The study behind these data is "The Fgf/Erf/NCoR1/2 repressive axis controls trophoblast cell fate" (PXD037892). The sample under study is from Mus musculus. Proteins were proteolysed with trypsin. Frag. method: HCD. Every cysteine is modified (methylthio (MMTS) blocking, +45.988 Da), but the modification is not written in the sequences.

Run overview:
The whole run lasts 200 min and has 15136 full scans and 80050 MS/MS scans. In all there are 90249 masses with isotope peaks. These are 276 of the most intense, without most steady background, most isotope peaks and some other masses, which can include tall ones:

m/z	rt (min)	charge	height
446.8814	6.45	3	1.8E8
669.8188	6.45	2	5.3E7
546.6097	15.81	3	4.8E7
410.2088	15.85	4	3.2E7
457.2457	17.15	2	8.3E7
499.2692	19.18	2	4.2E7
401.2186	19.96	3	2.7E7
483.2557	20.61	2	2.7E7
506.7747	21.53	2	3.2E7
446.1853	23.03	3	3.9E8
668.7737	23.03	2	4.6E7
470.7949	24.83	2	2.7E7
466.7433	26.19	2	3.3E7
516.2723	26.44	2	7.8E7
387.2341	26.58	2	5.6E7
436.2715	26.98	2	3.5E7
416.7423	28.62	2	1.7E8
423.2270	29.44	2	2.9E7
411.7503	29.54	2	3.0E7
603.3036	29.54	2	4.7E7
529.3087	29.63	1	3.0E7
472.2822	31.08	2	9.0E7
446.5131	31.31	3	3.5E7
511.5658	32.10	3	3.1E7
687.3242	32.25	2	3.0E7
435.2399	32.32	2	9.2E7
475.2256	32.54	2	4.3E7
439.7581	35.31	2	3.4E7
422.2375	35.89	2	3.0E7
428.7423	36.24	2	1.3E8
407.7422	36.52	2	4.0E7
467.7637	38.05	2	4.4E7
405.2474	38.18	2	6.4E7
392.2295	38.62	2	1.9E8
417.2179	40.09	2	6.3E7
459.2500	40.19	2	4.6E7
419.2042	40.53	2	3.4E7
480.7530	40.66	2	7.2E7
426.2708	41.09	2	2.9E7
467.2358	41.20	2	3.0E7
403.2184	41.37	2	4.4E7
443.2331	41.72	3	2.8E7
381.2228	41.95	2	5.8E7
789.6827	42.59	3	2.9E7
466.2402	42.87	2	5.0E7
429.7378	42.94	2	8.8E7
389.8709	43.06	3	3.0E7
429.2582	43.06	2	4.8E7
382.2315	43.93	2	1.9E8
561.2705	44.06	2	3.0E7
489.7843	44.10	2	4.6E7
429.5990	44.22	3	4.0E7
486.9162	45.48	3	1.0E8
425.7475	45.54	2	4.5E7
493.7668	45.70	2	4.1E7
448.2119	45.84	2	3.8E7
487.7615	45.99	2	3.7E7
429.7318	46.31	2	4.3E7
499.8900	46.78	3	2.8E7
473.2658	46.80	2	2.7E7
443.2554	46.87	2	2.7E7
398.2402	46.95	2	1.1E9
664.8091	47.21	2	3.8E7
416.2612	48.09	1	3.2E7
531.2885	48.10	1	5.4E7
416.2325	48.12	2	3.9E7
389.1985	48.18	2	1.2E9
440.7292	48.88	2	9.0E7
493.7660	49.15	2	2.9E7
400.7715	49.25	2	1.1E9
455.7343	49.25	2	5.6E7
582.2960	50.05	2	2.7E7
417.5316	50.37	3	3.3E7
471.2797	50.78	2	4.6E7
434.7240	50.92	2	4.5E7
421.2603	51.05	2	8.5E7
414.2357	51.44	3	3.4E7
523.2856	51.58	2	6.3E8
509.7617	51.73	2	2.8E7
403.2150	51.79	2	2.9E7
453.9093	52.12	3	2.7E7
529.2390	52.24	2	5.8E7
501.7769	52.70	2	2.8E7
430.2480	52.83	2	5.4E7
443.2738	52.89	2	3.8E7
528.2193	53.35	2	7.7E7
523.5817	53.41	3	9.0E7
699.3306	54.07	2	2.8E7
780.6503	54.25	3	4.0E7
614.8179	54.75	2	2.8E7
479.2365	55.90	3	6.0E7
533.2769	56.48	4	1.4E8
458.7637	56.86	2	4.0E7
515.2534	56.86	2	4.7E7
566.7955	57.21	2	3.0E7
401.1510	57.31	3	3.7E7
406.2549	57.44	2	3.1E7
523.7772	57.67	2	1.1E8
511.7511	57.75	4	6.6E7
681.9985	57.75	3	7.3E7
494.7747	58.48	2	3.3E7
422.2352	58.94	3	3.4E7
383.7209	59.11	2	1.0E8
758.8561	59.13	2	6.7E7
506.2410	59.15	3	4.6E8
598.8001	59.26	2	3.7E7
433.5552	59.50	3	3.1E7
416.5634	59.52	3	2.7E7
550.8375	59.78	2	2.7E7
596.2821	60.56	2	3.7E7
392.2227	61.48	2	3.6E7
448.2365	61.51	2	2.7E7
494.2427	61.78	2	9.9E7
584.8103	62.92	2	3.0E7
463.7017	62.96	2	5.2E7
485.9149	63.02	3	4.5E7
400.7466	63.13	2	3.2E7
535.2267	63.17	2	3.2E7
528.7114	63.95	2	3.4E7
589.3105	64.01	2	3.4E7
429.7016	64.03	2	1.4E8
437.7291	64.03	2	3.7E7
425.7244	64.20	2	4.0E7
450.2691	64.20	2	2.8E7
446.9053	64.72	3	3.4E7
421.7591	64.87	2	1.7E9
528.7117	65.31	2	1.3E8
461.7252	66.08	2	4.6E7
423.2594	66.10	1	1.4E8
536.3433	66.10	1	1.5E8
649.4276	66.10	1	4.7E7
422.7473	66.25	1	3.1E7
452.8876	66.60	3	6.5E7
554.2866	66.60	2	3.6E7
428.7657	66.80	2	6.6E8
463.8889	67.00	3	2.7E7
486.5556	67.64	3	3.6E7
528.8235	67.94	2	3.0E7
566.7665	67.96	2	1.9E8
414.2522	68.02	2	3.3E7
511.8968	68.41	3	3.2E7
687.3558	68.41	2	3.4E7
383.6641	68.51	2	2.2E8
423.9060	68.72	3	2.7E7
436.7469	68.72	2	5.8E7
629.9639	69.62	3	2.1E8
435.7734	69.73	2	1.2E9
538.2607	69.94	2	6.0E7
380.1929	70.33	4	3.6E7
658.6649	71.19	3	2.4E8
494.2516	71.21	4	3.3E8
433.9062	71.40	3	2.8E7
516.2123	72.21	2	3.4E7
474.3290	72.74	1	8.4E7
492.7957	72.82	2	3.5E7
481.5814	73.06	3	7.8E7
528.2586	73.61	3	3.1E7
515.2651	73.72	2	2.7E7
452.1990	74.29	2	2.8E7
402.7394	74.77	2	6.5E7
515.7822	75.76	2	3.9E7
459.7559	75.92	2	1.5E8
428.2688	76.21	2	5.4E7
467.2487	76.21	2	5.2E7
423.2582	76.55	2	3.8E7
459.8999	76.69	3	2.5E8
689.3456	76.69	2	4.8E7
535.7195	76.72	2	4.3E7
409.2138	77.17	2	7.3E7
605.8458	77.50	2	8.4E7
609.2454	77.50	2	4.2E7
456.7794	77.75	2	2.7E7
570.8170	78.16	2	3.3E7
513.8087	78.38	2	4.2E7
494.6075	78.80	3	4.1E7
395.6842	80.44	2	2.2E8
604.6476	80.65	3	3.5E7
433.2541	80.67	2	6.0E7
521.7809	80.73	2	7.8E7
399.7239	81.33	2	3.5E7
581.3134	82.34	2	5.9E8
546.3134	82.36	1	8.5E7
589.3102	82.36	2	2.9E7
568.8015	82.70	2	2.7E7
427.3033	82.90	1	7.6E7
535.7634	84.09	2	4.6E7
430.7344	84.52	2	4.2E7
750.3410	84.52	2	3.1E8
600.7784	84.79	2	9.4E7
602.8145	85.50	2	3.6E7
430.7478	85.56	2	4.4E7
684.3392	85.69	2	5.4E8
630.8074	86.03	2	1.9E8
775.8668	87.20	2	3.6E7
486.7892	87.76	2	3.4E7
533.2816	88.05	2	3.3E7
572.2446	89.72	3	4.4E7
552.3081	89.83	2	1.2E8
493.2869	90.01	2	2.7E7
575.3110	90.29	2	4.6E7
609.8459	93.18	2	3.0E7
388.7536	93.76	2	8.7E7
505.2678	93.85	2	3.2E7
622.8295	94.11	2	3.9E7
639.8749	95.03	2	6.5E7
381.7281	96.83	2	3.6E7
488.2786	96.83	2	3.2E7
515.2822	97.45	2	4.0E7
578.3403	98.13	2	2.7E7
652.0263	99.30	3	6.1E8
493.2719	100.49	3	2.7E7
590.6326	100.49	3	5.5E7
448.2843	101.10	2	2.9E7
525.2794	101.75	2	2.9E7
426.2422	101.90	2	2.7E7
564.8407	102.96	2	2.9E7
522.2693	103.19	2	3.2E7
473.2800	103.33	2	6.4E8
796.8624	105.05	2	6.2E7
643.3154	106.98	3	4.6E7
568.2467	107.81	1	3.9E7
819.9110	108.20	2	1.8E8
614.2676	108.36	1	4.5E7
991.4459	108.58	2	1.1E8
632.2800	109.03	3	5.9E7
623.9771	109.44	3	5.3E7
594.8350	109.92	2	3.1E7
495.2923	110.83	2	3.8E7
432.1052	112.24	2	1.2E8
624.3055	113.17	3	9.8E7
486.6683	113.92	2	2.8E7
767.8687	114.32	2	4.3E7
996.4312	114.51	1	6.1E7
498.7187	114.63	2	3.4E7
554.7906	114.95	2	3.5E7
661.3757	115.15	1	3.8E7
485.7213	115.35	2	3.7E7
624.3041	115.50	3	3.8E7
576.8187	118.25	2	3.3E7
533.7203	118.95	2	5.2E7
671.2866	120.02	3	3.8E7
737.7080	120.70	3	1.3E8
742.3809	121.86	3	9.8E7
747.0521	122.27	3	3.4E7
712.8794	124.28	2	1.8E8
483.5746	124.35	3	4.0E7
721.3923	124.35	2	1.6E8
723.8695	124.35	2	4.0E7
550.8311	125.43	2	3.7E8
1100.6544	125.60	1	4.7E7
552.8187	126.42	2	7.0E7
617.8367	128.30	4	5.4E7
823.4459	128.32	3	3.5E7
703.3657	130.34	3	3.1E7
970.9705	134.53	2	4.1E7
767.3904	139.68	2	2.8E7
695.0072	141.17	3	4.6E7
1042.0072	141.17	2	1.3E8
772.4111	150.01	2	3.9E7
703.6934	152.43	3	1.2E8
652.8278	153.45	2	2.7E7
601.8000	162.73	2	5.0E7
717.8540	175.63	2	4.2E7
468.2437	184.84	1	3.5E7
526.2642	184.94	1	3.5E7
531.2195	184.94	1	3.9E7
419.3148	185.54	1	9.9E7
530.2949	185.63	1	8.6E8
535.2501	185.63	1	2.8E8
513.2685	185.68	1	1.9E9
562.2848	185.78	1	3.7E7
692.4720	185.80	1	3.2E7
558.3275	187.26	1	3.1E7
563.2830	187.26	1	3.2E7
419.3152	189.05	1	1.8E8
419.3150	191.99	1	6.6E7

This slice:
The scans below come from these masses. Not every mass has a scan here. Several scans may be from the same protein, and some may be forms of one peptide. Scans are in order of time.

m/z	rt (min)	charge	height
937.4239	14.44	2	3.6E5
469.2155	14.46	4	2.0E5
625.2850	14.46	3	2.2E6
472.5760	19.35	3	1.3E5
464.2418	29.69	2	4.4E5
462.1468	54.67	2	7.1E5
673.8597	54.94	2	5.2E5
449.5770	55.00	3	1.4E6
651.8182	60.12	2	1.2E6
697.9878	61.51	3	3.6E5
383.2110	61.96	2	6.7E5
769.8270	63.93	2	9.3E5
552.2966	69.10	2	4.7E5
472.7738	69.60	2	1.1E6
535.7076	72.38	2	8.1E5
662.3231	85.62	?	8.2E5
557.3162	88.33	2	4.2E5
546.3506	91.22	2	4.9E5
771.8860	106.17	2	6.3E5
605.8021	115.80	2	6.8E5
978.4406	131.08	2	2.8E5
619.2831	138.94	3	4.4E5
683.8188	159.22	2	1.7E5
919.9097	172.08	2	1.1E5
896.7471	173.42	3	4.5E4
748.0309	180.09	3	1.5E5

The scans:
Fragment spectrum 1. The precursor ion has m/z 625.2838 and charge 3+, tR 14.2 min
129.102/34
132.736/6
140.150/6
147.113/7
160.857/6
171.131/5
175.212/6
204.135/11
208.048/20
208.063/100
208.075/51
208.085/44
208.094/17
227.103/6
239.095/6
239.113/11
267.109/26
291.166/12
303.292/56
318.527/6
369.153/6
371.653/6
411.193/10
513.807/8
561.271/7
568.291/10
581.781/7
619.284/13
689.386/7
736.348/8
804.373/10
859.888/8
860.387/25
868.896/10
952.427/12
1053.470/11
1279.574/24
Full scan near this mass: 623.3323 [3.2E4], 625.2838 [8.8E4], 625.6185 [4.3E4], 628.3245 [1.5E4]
Peak assignments:
y1-H2O: 129.102
y1: 147.113
y2: 204.135
a2: 239.113
b2: 267.109
y3: 291.166
b7²⁺: 411.193
precursor-H2O³⁺: 619.284
y7: 736.348
y15²⁺: 804.373
y16-H2O²⁺: 859.888
y16-NH3²⁺: 860.387
y16²⁺: 868.896
y9: 952.427
y10: 1053.470
y12: 1279.574
First choice: HEAEKPETSENTETSGK
Probability: 99%
Other candidates: none
Source protein: LIM domain and actin-binding protein 1 (Lima1, Q9ERG0)

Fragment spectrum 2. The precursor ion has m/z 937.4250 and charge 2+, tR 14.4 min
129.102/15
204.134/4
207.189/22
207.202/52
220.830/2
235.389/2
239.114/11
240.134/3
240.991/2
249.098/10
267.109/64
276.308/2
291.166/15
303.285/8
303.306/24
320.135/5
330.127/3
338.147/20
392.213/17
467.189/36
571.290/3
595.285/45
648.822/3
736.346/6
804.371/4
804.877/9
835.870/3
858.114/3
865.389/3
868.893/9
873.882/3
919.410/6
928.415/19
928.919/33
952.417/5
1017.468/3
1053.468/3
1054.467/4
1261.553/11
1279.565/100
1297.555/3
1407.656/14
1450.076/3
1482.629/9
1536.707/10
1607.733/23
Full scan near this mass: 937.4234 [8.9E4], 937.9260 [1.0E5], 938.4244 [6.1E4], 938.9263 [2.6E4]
The same neutral mass as scan 1, in a different charge state and at about the same time. The peaks in common include that scan's y2, y3, y7, y9, y10, y12, y15²⁺ and y16²⁺.
Peak assignments:
y1-H2O: 129.102
y2: 204.134
a2: 239.114
b2-H2O: 249.098
b2: 267.109
y3: 291.166
b3-H2O: 320.135
internal EAE: 330.127
b3: 338.147
y4: 392.213
b4: 467.189
b5: 595.285
y7: 736.346
y15²⁺: 804.371
y8: 865.389
y16²⁺: 868.893
precursor-H2O²⁺: 928.415
precursor-H2O²⁺ M+1: 928.919
y9: 952.417
y10: 1053.468
y10 M+1: 1054.467
y12-H2O: 1261.553
y12: 1279.565
y13: 1407.656
b13: 1482.629
y14: 1536.707
y15: 1607.733
First choice: HEAEKPETSENTETSGK
Probability: 99%
Other candidates: none
Source protein: LIM domain and actin-binding protein 1 (Lima1, Q9ERG0)

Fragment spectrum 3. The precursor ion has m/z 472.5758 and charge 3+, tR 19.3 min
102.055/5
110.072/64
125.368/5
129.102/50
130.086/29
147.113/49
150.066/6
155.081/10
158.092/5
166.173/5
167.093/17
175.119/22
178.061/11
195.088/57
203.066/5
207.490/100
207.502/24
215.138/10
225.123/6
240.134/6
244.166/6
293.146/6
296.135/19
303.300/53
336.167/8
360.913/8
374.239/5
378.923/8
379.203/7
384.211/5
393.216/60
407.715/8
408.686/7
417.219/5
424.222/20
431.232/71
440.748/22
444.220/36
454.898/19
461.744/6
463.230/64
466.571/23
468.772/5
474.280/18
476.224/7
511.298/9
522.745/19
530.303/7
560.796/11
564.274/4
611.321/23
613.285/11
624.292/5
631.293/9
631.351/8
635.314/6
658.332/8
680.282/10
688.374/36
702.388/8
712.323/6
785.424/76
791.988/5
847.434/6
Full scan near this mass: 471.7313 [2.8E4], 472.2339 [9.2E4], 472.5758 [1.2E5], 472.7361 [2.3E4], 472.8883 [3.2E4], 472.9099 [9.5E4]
Peak assignments:
immonium H: 110.072
y1-NH3: 158.092
a2: 167.093
y1: 175.119
b2: 195.088
b3: 296.135
internal HTP: 336.167
y7-H2O²⁺: 384.211
y7²⁺: 393.216
y3: 417.219
y8²⁺: 461.744
precursor-H2O³⁺: 466.571
b5-H2O: 476.224
y4: 530.303
y10²⁺: 560.796
y11²⁺: 611.321
b6-H2O: 613.285
b6: 631.293
y5: 631.351
y6: 688.374
y7: 785.424
First choice: GHTPTHPGTLNQR
Probability: 99%
Other candidates: none
Source protein: Basement membrane-specific heparan sulfate proteoglycan core protein (Hspg2, E9PZ16)

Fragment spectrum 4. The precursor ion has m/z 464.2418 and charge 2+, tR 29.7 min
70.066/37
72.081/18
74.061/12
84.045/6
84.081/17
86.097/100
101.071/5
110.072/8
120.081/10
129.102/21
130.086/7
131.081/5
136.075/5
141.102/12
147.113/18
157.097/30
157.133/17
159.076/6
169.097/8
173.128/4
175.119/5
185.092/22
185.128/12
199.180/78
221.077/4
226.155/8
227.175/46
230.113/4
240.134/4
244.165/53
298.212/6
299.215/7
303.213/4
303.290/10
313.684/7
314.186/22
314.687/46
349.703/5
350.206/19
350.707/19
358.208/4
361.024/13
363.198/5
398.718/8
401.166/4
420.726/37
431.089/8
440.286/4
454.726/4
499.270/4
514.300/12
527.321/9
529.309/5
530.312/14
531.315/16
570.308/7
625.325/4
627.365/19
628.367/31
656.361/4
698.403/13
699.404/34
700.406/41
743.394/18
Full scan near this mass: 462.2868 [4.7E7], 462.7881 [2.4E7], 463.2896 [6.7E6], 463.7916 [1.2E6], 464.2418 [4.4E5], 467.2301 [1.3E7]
Peak assignments:
immonium P: 70.066
immonium V: 72.081
immonium E-H2O: 84.045
immonium K-NH3: 84.081
y1-H2O: 129.102
y1-NH3: 130.086
y1: 147.113
a2: 157.097
b2: 185.092
y2-H2O: 226.155
y2: 244.165
y7-H2O²⁺: 363.198
b4: 401.166
y8²⁺: 420.726
y4: 440.286
y5: 527.321
y6: 656.361
y7: 743.394
First choice: SPSESPVPK
Probability: 99%
Other candidates: none
Source protein: Cell division control protein 6 homolog (Cdc6, O89033)

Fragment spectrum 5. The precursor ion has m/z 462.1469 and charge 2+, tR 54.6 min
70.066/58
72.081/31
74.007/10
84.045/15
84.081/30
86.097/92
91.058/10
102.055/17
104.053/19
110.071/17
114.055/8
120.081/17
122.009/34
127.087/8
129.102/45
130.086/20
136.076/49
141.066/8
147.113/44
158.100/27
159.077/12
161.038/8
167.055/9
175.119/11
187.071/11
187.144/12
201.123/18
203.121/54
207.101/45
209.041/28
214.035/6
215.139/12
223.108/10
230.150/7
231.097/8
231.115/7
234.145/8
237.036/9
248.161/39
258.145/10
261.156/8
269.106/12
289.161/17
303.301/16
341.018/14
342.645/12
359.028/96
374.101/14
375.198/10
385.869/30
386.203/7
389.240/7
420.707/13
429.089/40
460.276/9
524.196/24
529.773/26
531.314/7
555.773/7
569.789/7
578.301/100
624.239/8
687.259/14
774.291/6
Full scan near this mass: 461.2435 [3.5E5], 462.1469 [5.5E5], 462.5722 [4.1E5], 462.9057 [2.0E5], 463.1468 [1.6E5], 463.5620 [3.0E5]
Peak assignments:
immonium K-NH3: 84.081
a1: 122.009
y1-H2O: 129.102
y1-NH3: 130.086
immonium Y: 136.076
y1: 147.113
a2: 209.041
b2: 237.036
y2: 261.156
y3: 375.198
y4: 524.196
y5: 687.259
y6: 774.291
First choice: CSYCNNK
Probability: 99%
Other candidates: none
Source protein: LIM domain and actin-binding protein 1 (Lima1, Q9ERG0)

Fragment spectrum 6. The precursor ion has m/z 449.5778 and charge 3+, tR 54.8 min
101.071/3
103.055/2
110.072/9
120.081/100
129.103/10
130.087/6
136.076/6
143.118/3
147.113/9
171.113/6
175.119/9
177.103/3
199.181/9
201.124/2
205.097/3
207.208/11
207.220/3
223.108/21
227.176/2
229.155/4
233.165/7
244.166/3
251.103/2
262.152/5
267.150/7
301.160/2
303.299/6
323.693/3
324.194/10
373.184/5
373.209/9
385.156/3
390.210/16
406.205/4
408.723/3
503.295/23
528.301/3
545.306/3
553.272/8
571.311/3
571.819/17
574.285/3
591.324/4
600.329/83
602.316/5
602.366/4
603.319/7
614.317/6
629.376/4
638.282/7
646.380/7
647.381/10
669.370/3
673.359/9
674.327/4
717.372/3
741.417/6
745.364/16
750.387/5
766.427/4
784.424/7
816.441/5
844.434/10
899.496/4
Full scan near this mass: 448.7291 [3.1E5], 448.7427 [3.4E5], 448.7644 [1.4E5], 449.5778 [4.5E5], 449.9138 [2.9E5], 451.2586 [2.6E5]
Peak assignments:
immonium Q: 101.071
immonium F: 120.081
internal AV-CO: 143.118
internal AV: 171.113
y1: 175.119
a2: 177.103
b2: 205.097
y2: 262.152
internal GSR: 301.160
b7²⁺: 373.184
y3: 390.210
y4: 503.295
y9²⁺: 528.301
y10²⁺: 571.819
y11-H2O²⁺: 591.324
y11²⁺: 600.329
y5: 602.366
b6: 674.327
a7: 717.372
b7: 745.364
a8: 816.441
b8: 844.434
y8: 899.496
First choice: FGSRPEAVIQSR
Probability: 99%
Other candidates: none
Source protein: LIM domain and actin-binding protein 1 (Lima1, Q9ERG0)

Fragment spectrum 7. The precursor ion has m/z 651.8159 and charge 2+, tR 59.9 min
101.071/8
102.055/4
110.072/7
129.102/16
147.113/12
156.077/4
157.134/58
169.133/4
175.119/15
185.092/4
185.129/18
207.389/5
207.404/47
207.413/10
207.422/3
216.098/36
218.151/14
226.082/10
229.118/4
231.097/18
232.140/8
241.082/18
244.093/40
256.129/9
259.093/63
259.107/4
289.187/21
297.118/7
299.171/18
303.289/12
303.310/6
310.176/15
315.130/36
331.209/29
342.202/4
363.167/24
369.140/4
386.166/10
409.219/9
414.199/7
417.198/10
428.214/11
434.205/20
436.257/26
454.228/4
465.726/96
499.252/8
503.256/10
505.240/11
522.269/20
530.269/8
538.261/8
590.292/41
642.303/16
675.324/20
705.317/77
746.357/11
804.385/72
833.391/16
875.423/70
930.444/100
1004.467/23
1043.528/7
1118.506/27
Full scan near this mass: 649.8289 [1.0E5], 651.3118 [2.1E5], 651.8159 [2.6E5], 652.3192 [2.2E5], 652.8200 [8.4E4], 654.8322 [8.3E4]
Peak assignments:
immonium E: 102.055
a2: 157.134
y1: 175.119
b2: 185.129
y2: 232.140
internal NEA-H2O: 297.118
b3: 299.171
internal NEA: 315.130
y3: 331.209
internal NEAV: 414.199
b4: 428.214
b5: 499.252
y5: 503.256
y6: 590.292
y7: 705.317
y8: 804.385
y9: 875.423
y10: 1004.467
y11: 1118.506
First choice: AINEAVDSGDVGR
Probability: 99%
Other candidates: none
Source protein: Ras GTPase-activating-like protein IQGAP1 (Iqgap1, Q9JKF1)

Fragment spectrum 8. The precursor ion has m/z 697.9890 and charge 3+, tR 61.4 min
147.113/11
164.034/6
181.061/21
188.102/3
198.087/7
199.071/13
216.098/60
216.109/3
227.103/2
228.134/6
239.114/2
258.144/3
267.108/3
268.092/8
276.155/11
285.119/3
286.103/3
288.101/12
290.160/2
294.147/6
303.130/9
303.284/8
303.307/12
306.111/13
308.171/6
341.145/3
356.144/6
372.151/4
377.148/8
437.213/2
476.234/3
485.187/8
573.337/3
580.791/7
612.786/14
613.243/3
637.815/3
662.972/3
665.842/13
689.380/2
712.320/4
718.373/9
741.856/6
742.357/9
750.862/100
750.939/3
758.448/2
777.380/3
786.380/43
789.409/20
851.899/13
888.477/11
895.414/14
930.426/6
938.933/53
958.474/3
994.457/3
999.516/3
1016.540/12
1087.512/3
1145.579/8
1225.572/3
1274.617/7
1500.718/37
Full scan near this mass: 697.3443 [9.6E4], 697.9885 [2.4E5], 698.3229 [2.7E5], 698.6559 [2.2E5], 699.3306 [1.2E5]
Peak assignments:
y1: 147.113
a2: 188.102
b2-H2O: 198.087
b2-NH3: 199.071
b2: 216.098
internal PE: 227.103
internal QV: 228.134
y2-H2O: 258.144
y2: 276.155
b3-H2O: 285.119
b3-NH3: 286.103
internal SSM-H2O: 288.101
b3: 303.130
internal SSM: 306.111
internal PEE: 356.144
b4-H2O: 372.151
internal SSMA: 377.148
y4: 476.234
internal PEEE: 485.187
internal PEEEQ: 613.243
y11²⁺: 637.815
y6: 718.373
y13-H2O²⁺: 741.856
y13-H2O²⁺ M+1: 742.357
y13²⁺: 750.862
y14-H2O²⁺: 777.380
y14²⁺: 786.380
y7: 789.409
y15²⁺: 851.899
y8: 888.477
y16²⁺: 895.414
y17-NH3²⁺: 930.426
y17²⁺: 938.933
y18-NH3²⁺: 994.457
y9-NH3: 999.516
y9: 1016.540
y10: 1145.579
y11: 1274.617
y13: 1500.718
First choice: SQSSMAPEEEQVANKAEEK
Probability: 99%
Other candidates: none
Source protein: SWI/SNF-related matrix-associated actin-dependent regulator of chromatin subfamily E member 1 (Smarce1, O54941)

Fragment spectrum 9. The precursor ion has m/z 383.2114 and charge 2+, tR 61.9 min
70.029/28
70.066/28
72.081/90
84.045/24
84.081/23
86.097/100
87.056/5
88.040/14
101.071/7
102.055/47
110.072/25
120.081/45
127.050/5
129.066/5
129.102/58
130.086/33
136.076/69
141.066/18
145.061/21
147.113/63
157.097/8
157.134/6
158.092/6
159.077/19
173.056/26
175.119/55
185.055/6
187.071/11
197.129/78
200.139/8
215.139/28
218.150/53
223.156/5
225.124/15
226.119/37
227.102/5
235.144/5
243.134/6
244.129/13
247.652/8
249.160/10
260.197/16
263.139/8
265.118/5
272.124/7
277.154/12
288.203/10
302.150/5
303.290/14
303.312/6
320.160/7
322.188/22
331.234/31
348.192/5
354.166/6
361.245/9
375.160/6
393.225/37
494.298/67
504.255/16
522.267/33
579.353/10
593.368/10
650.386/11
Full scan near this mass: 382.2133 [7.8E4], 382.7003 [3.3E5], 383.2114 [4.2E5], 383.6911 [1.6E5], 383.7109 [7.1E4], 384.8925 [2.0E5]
Peak assignments:
immonium V: 72.081
immonium K-NH3: 84.081
immonium L/I: 86.097
a1: 88.040
y1-H2O: 129.102
y1-NH3: 130.086
immonium Y: 136.076
a2: 145.061
y1: 147.113
internal GV: 157.097
b2: 173.056
y2-H2O: 200.139
y2: 218.150
internal VY-CO: 235.144
a3: 244.129
y4²⁺: 247.652
internal YL-CO: 249.160
internal VY: 263.139
b3: 272.124
internal YL: 277.154
internal GVY: 320.160
y3: 331.234
internal YLA: 348.192
y4: 494.298
y5: 593.368
y6: 650.386
First choice: N(+0.98)GVYLAK
Probability: 99%
Other candidates: none
Source protein: Ras GTPase-activating-like protein IQGAP1 (Iqgap1, Q9JKF1) (or a close relative)

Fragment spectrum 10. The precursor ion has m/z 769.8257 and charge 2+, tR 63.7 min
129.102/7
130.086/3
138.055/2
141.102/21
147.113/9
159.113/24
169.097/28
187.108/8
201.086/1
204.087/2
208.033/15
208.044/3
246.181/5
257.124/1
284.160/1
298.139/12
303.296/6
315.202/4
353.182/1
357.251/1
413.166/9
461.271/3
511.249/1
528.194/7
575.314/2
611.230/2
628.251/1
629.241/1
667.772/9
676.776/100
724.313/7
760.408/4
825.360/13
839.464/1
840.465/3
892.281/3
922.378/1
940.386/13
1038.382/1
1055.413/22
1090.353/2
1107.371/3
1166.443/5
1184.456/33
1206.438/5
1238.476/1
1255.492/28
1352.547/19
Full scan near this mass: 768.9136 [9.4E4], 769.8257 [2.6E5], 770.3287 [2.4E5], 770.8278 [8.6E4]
Peak assignments:
y1-H2O: 129.102
y1-NH3: 130.086
y1: 147.113
a2: 159.113
b2-H2O: 169.097
b2: 187.108
internal AE: 201.086
y2: 246.181
b3: 284.160
internal PAE: 298.139
internal PAED: 413.166
y4: 461.271
internal PAEDD: 528.194
y5: 575.314
y11²⁺: 628.251
internal PAEDDT: 629.241
y12-H2O²⁺: 667.772
y12²⁺: 676.776
y6: 724.313
y7: 825.360
y8-H2O: 922.378
y8: 940.386
y9-NH3: 1038.382
y9: 1055.413
y10-H2O: 1166.443
y10: 1184.456
y11-NH3: 1238.476
y11: 1255.492
y12: 1352.547
First choice: SVPAEDDTCNSQVK
Probability: 99%
Other candidates: none
Source protein: LIM domain and actin-binding protein 1 (Lima1, Q9ERG0)

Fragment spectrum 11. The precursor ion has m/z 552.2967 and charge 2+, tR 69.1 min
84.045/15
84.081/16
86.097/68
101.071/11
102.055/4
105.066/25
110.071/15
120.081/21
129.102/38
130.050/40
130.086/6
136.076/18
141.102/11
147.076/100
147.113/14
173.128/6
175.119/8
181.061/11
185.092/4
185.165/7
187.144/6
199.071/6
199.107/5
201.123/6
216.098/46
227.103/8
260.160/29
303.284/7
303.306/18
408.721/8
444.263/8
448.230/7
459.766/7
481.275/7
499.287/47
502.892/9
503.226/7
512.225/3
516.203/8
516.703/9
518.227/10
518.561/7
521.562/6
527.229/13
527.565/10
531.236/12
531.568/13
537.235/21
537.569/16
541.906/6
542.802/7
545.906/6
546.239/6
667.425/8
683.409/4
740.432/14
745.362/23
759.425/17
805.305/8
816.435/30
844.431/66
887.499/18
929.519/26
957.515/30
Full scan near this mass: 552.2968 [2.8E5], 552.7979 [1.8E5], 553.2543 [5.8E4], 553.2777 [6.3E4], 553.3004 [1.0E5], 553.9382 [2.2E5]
Against scan 6, the neutral mass is about 243.13 Da lighter. Shared peaks include that scan's b7 and b8. Moved by the same mass: that scan's y3 to 147.076 (y1 here), y4 to 260.160 (y2 here).
Peak assignments:
immonium E-H2O: 84.045
immonium L/I: 86.097
immonium Q: 101.071
immonium E: 102.055
immonium F: 120.081
y1-NH3: 130.050
y1: 147.076
y2: 260.160
b4: 448.230
b7: 745.362
a8: 816.435
b8: 844.431
a9: 929.519
b9: 957.515
First choice: FGSRPEAVIQ
Probability: 60%
Other candidates: none
Source protein: LIM domain and actin-binding protein 1 (Lima1, Q9ERG0), if the peptide is right

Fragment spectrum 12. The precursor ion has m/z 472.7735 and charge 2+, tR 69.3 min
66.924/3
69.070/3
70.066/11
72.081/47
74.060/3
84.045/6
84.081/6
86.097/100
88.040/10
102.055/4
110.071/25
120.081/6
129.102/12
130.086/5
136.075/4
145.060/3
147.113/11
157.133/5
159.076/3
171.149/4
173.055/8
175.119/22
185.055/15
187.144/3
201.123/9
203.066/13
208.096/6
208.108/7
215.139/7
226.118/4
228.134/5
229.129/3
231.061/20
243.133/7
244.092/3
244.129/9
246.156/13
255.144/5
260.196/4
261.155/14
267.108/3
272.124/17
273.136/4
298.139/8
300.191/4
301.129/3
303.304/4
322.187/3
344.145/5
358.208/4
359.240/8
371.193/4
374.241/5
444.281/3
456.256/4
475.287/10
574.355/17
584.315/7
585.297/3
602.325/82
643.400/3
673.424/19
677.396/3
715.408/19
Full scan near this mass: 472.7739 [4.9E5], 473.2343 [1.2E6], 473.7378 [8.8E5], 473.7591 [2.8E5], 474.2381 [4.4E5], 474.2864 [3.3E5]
Peak assignments:
immonium V: 72.081
immonium T: 74.060
immonium K-NH3: 84.081
immonium L/I: 86.097
a1: 88.040
y1-H2O: 129.102
y1-NH3: 130.086
a2: 145.060
y1: 147.113
b2: 173.055
internal TI-CO: 187.144
internal VT: 201.123
internal TI: 215.139
internal IN: 228.134
a3: 244.129
y2: 261.155
b3: 272.124
internal VVT: 300.191
b4: 371.193
y3: 374.241
y4: 475.287
y5: 574.355
y6: 673.424
First choice: DGVVVTINK
Probability: 99%
Other candidates: none
Source protein: Inter-alpha-trypsin inhibitor heavy chain H1 (Itih1, Q61702)

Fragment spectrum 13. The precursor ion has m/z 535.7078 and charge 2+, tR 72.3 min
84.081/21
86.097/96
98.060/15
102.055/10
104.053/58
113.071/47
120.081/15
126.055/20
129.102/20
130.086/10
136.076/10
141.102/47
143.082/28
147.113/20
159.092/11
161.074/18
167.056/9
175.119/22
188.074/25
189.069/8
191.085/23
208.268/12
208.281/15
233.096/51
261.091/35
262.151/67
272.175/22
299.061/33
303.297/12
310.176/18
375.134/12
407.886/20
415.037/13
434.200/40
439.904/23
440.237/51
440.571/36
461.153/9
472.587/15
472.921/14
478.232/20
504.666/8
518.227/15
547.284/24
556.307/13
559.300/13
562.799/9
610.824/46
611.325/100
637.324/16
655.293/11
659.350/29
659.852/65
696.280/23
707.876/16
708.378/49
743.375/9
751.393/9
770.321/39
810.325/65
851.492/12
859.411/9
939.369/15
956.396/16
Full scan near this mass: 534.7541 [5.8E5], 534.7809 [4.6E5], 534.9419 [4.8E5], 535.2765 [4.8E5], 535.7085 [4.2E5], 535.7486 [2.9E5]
Peak assignments:
immonium L/I: 86.097
immonium E: 102.055
immonium M: 104.053
y1: 175.119
a2: 233.096
b2: 261.091
y2: 262.151
b3: 375.134
y4: 434.200
y5: 547.284
y6: 696.280
y7: 810.325
y8: 939.369
First choice: MENCLGDSR
Probability: 99%
Other candidates: none
Source protein: LIM domain and actin-binding protein 1 (Lima1, Q9ERG0)

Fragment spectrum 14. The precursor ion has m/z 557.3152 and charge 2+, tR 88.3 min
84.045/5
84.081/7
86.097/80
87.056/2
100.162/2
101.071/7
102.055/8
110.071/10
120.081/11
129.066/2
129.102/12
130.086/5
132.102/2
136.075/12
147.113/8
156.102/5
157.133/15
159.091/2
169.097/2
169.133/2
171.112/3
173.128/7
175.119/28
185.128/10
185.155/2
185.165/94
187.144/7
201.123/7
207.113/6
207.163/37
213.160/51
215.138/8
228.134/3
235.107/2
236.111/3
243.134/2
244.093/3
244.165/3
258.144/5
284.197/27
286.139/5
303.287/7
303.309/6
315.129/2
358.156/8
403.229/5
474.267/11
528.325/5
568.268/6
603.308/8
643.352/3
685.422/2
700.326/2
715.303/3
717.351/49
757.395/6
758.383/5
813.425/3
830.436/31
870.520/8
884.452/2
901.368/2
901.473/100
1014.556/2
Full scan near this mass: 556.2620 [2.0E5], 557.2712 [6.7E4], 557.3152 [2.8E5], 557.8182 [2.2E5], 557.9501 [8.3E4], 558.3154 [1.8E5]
Peak assignments:
immonium E-H2O: 84.045
immonium L/I: 86.097
immonium N: 87.056
immonium E: 102.055
internal IA-CO: 157.133
y1: 175.119
internal IA: 185.128
a2: 185.165
b2: 213.160
internal IN: 228.134
internal NE: 244.093
b3: 284.197
internal NEA: 315.129
y3: 403.229
y4: 474.267
y5: 603.308
y6-NH3: 700.326
y6: 717.351
y7: 830.436
y8-NH3: 884.452
y8: 901.473
y9: 1014.556
First choice: VIAINEAIDR
Probability: 99%
Other candidates: none
Source protein: Ras GTPase-activating-like protein IQGAP1 (Iqgap1, Q9JKF1)

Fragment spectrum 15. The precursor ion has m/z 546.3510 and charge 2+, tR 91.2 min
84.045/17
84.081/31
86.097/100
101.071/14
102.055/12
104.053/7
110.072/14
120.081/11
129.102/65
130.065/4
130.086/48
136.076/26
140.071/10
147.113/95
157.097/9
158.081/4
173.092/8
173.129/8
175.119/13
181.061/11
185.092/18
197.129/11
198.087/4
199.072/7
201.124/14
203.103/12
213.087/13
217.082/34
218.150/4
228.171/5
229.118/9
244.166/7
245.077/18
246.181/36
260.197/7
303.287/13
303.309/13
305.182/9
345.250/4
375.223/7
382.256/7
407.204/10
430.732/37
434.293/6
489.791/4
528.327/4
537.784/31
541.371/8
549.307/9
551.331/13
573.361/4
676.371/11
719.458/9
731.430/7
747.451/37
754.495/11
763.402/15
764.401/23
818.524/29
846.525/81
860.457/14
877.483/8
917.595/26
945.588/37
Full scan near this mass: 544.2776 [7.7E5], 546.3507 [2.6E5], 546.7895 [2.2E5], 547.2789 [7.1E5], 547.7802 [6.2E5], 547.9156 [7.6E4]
Peak assignments:
a1: 84.045
immonium K-NH3: 84.081
immonium L/I: 86.097
immonium Q: 101.071
y1-H2O: 129.102
y1-NH3: 130.086
y1: 147.113
a2: 197.129
y2-H2O: 228.171
y2: 246.181
y3: 345.250
y8²⁺: 434.293
y5: 541.371
b5: 551.331
a7: 719.458
b7: 747.451
y7: 754.495
a8: 818.524
b8: 846.525
a9: 917.595
b9: 945.588
First choice: (-17.03)-QIIGRPVVVK
Probability: 99%
Other candidates: none
Source protein: U6 snRNA-associated Sm-like protein LSm6 (Lsm6, P62313)

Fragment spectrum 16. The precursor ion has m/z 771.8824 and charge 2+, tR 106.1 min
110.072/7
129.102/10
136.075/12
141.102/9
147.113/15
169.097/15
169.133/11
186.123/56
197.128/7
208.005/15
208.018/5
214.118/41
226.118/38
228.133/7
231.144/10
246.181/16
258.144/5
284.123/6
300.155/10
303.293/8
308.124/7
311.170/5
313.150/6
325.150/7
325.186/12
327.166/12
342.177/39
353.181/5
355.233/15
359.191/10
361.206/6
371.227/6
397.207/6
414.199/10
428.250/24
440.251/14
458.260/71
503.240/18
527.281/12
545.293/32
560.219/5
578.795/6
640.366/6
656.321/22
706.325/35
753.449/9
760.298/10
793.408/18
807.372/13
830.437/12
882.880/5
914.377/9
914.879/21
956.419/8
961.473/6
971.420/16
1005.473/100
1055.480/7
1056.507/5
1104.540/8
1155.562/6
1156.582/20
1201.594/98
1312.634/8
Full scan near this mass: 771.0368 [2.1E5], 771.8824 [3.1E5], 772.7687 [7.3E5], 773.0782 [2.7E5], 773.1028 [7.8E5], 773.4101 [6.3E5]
Peak assignments:
y1-H2O: 129.102
y1: 147.113
internal PV-CO: 169.133
a2: 186.123
internal PV: 197.128
b2: 214.118
internal QP: 226.118
internal VQ: 228.133
y2: 246.181
internal PTT: 300.155
b3-NH3: 325.150
internal VQP: 325.186
b3: 342.177
y3: 361.206
internal PTTP: 397.207
y9²⁺: 503.240
internal PCVDV: 560.219
y12-H2O²⁺: 656.321
y6: 706.325
y7: 807.372
y9: 1005.473
y10: 1104.540
y11: 1201.594
y12-NH3: 1312.634
First choice: NVQPVPTTPCVDVK
Probability: 99%
Other candidates: none
Source protein: Cell division control protein 6 homolog (Cdc6, O89033)

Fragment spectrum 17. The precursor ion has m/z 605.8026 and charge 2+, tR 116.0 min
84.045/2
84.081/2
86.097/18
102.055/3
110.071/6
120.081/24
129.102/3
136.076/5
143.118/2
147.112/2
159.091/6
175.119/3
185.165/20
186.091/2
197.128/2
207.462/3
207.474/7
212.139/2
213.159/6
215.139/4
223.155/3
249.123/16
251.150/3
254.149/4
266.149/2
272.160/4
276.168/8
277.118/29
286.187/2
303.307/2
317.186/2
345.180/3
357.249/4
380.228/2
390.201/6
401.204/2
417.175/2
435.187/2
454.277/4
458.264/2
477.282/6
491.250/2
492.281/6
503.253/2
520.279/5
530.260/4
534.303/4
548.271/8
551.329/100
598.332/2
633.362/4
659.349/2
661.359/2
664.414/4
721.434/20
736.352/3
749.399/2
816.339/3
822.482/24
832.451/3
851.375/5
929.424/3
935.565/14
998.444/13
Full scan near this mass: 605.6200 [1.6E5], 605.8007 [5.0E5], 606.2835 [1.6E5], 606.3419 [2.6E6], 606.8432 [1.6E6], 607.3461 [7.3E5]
Peak assignments:
immonium E-H2O: 84.045
immonium K-NH3: 84.081
immonium L/I: 86.097
immonium E: 102.055
immonium F: 120.081
y1-H2O: 129.102
y1: 147.112
a2: 185.165
b2: 213.159
y2-H2O: 276.168
y4: 492.281
y6: 736.352
y7: 851.375
y8: 998.444
First choice: LVFDDEPTFK
Probability: 99%
Other candidates: none
Source protein: Cell division control protein 6 homolog (Cdc6, O89033)

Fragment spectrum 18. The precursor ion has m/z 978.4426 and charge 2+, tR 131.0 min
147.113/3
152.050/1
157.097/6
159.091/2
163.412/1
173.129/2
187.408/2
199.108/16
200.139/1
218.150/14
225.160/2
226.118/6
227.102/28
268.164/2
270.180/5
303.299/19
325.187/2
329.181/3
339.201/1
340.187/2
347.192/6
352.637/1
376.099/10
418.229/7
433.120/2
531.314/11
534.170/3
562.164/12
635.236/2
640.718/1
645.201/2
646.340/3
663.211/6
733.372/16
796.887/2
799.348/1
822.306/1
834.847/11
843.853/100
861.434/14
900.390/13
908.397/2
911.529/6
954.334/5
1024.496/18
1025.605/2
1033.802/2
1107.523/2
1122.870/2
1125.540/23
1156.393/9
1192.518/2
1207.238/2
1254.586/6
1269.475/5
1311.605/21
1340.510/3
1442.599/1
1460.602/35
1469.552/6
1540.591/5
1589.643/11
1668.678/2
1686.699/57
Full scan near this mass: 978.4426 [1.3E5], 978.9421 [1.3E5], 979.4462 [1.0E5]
Peak assignments:
y1: 147.113
b2: 157.097
internal PE-CO: 199.108
y2-H2O: 200.139
y2: 218.150
internal PE: 227.102
b3: 270.180
y3-H2O: 329.181
internal IPE: 340.187
y3: 347.192
internal PEC: 376.099
y4: 418.229
internal PECG: 433.120
y5: 531.314
internal PECGE: 562.164
y6: 646.340
internal PECGET: 663.211
y7: 733.372
y15-H2O²⁺: 834.847
y15²⁺: 843.853
y8: 861.434
y16²⁺: 900.390
y9: 1024.496
y10-H2O: 1107.523
y10: 1125.540
y11: 1254.586
y12: 1311.605
y13-H2O: 1442.599
y13: 1460.602
y14: 1589.643
y15-H2O: 1668.678
y15: 1686.699
First choice: GVIPECGETYQSDLAEAK
Probability: 99%
Other candidates: none
Source protein: Ras GTPase-activating-like protein IQGAP1 (Iqgap1, Q9JKF1)

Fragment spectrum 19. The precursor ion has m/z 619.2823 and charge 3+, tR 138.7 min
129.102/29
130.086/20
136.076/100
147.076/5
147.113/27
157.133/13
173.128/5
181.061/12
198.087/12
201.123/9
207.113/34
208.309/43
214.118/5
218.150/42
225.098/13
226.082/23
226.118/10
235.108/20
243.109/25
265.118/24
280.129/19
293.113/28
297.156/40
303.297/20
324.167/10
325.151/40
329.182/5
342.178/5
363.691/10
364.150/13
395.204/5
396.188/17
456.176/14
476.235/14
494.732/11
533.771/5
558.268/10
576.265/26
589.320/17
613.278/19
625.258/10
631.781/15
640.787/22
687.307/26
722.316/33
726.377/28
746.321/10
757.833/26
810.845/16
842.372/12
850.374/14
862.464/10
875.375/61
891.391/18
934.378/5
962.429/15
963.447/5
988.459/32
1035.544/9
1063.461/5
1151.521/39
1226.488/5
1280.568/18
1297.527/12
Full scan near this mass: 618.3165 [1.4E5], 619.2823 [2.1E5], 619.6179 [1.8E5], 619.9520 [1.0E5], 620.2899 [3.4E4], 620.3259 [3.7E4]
Peak assignments:
y1-H2O: 129.102
y1-NH3: 130.086
immonium Y: 136.076
y1: 147.113
y2-NH3: 201.123
internal AY-CO: 207.113
internal NV: 214.118
y2: 218.150
b2-H2O: 225.098
b2-NH3: 226.082
internal AY: 235.108
b2: 243.109
internal YE-CO: 265.118
internal YE: 293.113
b3-H2O: 324.167
b3-NH3: 325.151
y3-H2O: 329.182
b3: 342.178
y6²⁺: 363.691
internal AYE: 364.150
b4-H2O: 395.204
b4-NH3: 396.188
internal YEY: 456.176
y4: 476.235
y8²⁺: 494.732
b5-H2O: 558.268
y9²⁺: 576.265
y5: 589.320
precursor-H2O³⁺: 613.278
b10-H2O²⁺: 625.258
y10-H2O²⁺: 631.781
y10²⁺: 640.787
b6-H2O: 687.307
y11²⁺: 722.316
y6: 726.377
b12-H2O²⁺: 746.321
y12²⁺: 757.833
b13-H2O²⁺: 810.845
b7-H2O: 850.374
y7: 875.375
y8: 988.459
y9: 1151.521
y10: 1280.568
First choice: QNVAYEYLCHLEEAK
Probability: 99%
Other candidates: none
Source protein: Ras GTPase-activating-like protein IQGAP1 (Iqgap1, Q9JKF1)

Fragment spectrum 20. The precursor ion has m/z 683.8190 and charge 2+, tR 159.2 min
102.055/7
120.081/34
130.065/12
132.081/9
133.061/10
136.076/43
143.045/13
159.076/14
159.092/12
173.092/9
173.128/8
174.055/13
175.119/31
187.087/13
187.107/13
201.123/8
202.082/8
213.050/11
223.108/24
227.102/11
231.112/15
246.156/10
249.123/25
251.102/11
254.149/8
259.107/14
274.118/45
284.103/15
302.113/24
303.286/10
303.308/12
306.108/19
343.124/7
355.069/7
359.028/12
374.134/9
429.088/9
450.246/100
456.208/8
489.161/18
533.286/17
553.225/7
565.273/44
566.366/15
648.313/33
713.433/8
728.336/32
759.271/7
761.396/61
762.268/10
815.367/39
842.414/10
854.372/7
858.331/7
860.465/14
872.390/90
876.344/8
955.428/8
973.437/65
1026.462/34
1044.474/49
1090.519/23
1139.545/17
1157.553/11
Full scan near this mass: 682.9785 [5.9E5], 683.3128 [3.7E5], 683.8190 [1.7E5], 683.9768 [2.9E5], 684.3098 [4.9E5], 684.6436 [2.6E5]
Peak assignments:
a1: 102.055
immonium F: 120.081
y1: 175.119
a2: 249.123
b2-H2O: 259.107
b3-H2O: 374.134
b4-H2O: 489.161
y4: 533.286
y5: 648.313
y6: 761.396
y7: 860.465
y9: 1090.519
First choice: EFDDVIDNIMR
Probability: 99%
Other candidates: none
Source protein: Transcription factor EB (Tfeb, Q9R210)

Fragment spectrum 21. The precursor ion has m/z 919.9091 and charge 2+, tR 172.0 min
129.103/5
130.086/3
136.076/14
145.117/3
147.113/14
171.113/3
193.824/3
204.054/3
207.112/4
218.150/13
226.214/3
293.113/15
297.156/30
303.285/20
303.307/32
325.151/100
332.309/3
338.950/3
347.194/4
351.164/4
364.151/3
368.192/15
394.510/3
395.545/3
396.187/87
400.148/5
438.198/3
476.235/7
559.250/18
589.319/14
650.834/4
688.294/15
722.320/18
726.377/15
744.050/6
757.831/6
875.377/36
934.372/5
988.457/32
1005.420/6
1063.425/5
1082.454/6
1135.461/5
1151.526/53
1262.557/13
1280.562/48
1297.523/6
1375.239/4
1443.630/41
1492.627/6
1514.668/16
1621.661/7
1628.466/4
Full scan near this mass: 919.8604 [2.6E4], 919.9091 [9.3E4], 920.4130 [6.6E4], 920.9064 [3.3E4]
Relative to scan 19, the neutral mass is about 17.02 Da lighter. Shared peaks include that scan's y5, y6, y7, y8, y9, y10, y11²⁺ and y12²⁺. Moved by the same mass: that scan's b3 to 325.151.
Peak assignments:
y1-H2O: 129.103
y1-NH3: 130.086
immonium Y: 136.076
y1: 147.113
internal VA: 171.113
y2: 218.150
internal YE: 293.113
a3: 297.156
b3: 325.151
y3: 347.194
internal AYE: 364.151
a4: 368.192
b4: 396.187
internal LCH: 400.148
y4: 476.235
b5: 559.250
y5: 589.319
b6: 688.294
y11²⁺: 722.320
y6: 726.377
y12²⁺: 757.831
y7: 875.377
y8: 988.457
y9: 1151.526
y10-H2O: 1262.557
y10: 1280.562
y11: 1443.630
b12: 1492.627
y12: 1514.668
b13: 1621.661
First choice: (-17.03)-QNVAYEYLCHLEEAK
Probability: 99%
Other candidates: none
Source protein: Ras GTPase-activating-like protein IQGAP1 (Iqgap1, Q9JKF1)

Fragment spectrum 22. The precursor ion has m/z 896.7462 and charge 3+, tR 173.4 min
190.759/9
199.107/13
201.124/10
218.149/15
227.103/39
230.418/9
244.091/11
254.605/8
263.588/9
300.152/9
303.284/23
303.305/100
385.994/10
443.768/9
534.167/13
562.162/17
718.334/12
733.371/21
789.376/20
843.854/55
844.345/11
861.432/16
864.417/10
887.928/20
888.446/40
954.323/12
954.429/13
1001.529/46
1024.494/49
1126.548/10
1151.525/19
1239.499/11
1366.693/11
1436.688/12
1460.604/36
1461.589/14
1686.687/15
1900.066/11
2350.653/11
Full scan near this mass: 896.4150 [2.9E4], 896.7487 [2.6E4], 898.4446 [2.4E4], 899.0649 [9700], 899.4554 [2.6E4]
Peak assignments:
internal PE-CO: 199.107
y2-NH3: 201.124
y2: 218.149
internal PE: 227.103
internal PECGE: 562.162
y7: 733.371
b8: 789.376
y15²⁺: 843.854
y8: 861.432
b9: 888.446
b10: 1001.529
y9: 1024.494
y13: 1460.604
y15: 1686.687
First choice: SPDVGLYGVIPECGETYQSDLAEAK at M+1
Probability: 90%
Other candidates: none
Source protein: Ras GTPase-activating-like protein IQGAP1 (Iqgap1, Q9JKF1)

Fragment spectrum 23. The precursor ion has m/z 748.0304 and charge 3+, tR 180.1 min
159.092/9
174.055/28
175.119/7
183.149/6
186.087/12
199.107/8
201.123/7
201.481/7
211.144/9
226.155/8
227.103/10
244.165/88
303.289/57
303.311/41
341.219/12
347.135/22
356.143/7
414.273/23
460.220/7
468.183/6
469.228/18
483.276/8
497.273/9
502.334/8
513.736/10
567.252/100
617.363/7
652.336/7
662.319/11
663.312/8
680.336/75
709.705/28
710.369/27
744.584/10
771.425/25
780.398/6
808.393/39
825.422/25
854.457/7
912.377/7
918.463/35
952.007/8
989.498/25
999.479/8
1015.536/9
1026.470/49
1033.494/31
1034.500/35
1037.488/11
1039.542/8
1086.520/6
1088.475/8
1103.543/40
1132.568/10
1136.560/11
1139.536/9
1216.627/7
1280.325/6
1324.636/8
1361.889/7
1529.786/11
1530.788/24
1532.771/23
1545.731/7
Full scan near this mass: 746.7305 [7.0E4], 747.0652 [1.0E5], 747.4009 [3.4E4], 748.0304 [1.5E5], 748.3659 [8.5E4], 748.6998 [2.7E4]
Peak assignments:
immonium W: 159.092
internal LP-CO: 183.149
internal NA: 186.087
internal LP: 211.144
y2-H2O: 226.155
y2: 244.165
internal VIQ: 341.219
internal QW(+31.99): 347.135
y4: 414.273
internal IQW(+31.99): 460.220
b4: 468.183
b8²⁺: 513.736
b5: 567.252
b6-H2O: 662.319
b6-NH3: 663.312
b6: 680.336
y7: 771.425
a7: 780.398
b7: 808.393
y8-CH4SO: 854.457
y8: 918.463
y9: 989.498
b8: 1026.470
y10-CH4SO: 1039.542
y10-NH3: 1086.520
y10: 1103.543
b9: 1139.536
y11: 1216.627
b11: 1324.636
y13-NH3: 1545.731
First choice: HTDNVIQW(+31.99)LNAM(+15.99)DEIGLPK
Probability: 90%
Other candidates: none
Source protein: Ras GTPase-activating-like protein IQGAP1 (Iqgap1, Q9JKF1)

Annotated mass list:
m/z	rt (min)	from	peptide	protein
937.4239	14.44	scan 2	HEAEKPETSENTETSGK	Lima1
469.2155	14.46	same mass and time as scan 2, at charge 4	HEAEKPETSENTETSGK	Lima1
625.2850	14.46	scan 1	HEAEKPETSENTETSGK	Lima1
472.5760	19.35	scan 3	GHTPTHPGTLNQR	Hspg2
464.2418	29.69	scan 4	SPSESPVPK	Cdc6
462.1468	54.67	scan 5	CSYCNNK	Lima1
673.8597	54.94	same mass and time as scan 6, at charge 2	FGSRPEAVIQSR	Lima1
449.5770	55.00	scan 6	FGSRPEAVIQSR	Lima1
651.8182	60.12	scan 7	AINEAVDSGDVGR	Iqgap1
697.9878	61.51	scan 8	SQSSMAPEEEQVANKAEEK	Smarce1
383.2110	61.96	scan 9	N(+0.98)GVYLAK	Iqgap1 (or a close relative)
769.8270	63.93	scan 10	SVPAEDDTCNSQVK	Lima1
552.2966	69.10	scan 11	FGSRPEAVIQ (uncertain)	Lima1, if the peptide is right
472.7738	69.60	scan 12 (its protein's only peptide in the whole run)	DGVVVTINK	Itih1 (rests on one peptide)
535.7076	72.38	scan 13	MENCLGDSR	Lima1
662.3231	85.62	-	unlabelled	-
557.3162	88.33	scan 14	VIAINEAIDR	Iqgap1
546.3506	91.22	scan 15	(-17.03)-QIIGRPVVVK	Lsm6
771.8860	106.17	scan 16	NVQPVPTTPCVDVK	Cdc6
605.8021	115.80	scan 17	LVFDDEPTFK	Cdc6
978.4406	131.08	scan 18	GVIPECGETYQSDLAEAK	Iqgap1
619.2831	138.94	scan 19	QNVAYEYLCHLEEAK	Iqgap1
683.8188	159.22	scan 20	EFDDVIDNIMR	Tfeb
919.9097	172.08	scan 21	(-17.03)-QNVAYEYLCHLEEAK	Iqgap1
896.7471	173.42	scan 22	SPDVGLYGVIPECGETYQSDLAEAK at M+1	Iqgap1
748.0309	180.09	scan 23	HTDNVIQW(+31.99)LNAM(+15.99)DEIGLPK	Iqgap1

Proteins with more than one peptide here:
- Scans 1, 2, 5, 6, 10 and 13: 5 peptides of LIM domain and actin-binding protein 1 (Lima1, Q9ERG0). These scans cover residues 130-141, 161-186, 334-347 and 415-421 of its 753 residues. Scan 11 may belong here too.
- Scans 4, 16 and 17: 3 peptides of Cell division control protein 6 homolog (Cdc6, O89033). These scans cover residues 37-50, 97-106 and 421-429 of its 562 residues.
- Scans 7, 9, 14, 18, 19, 21, 22 and 23: 7 peptides of Ras GTPase-activating-like protein IQGAP1 (Iqgap1, Q9JKF1). These scans cover residues 37-51, 74-80, 112-130, 221-230, 629-641 and 648-672 of its 1657 residues. 1 of the peptides could also come from a close relative.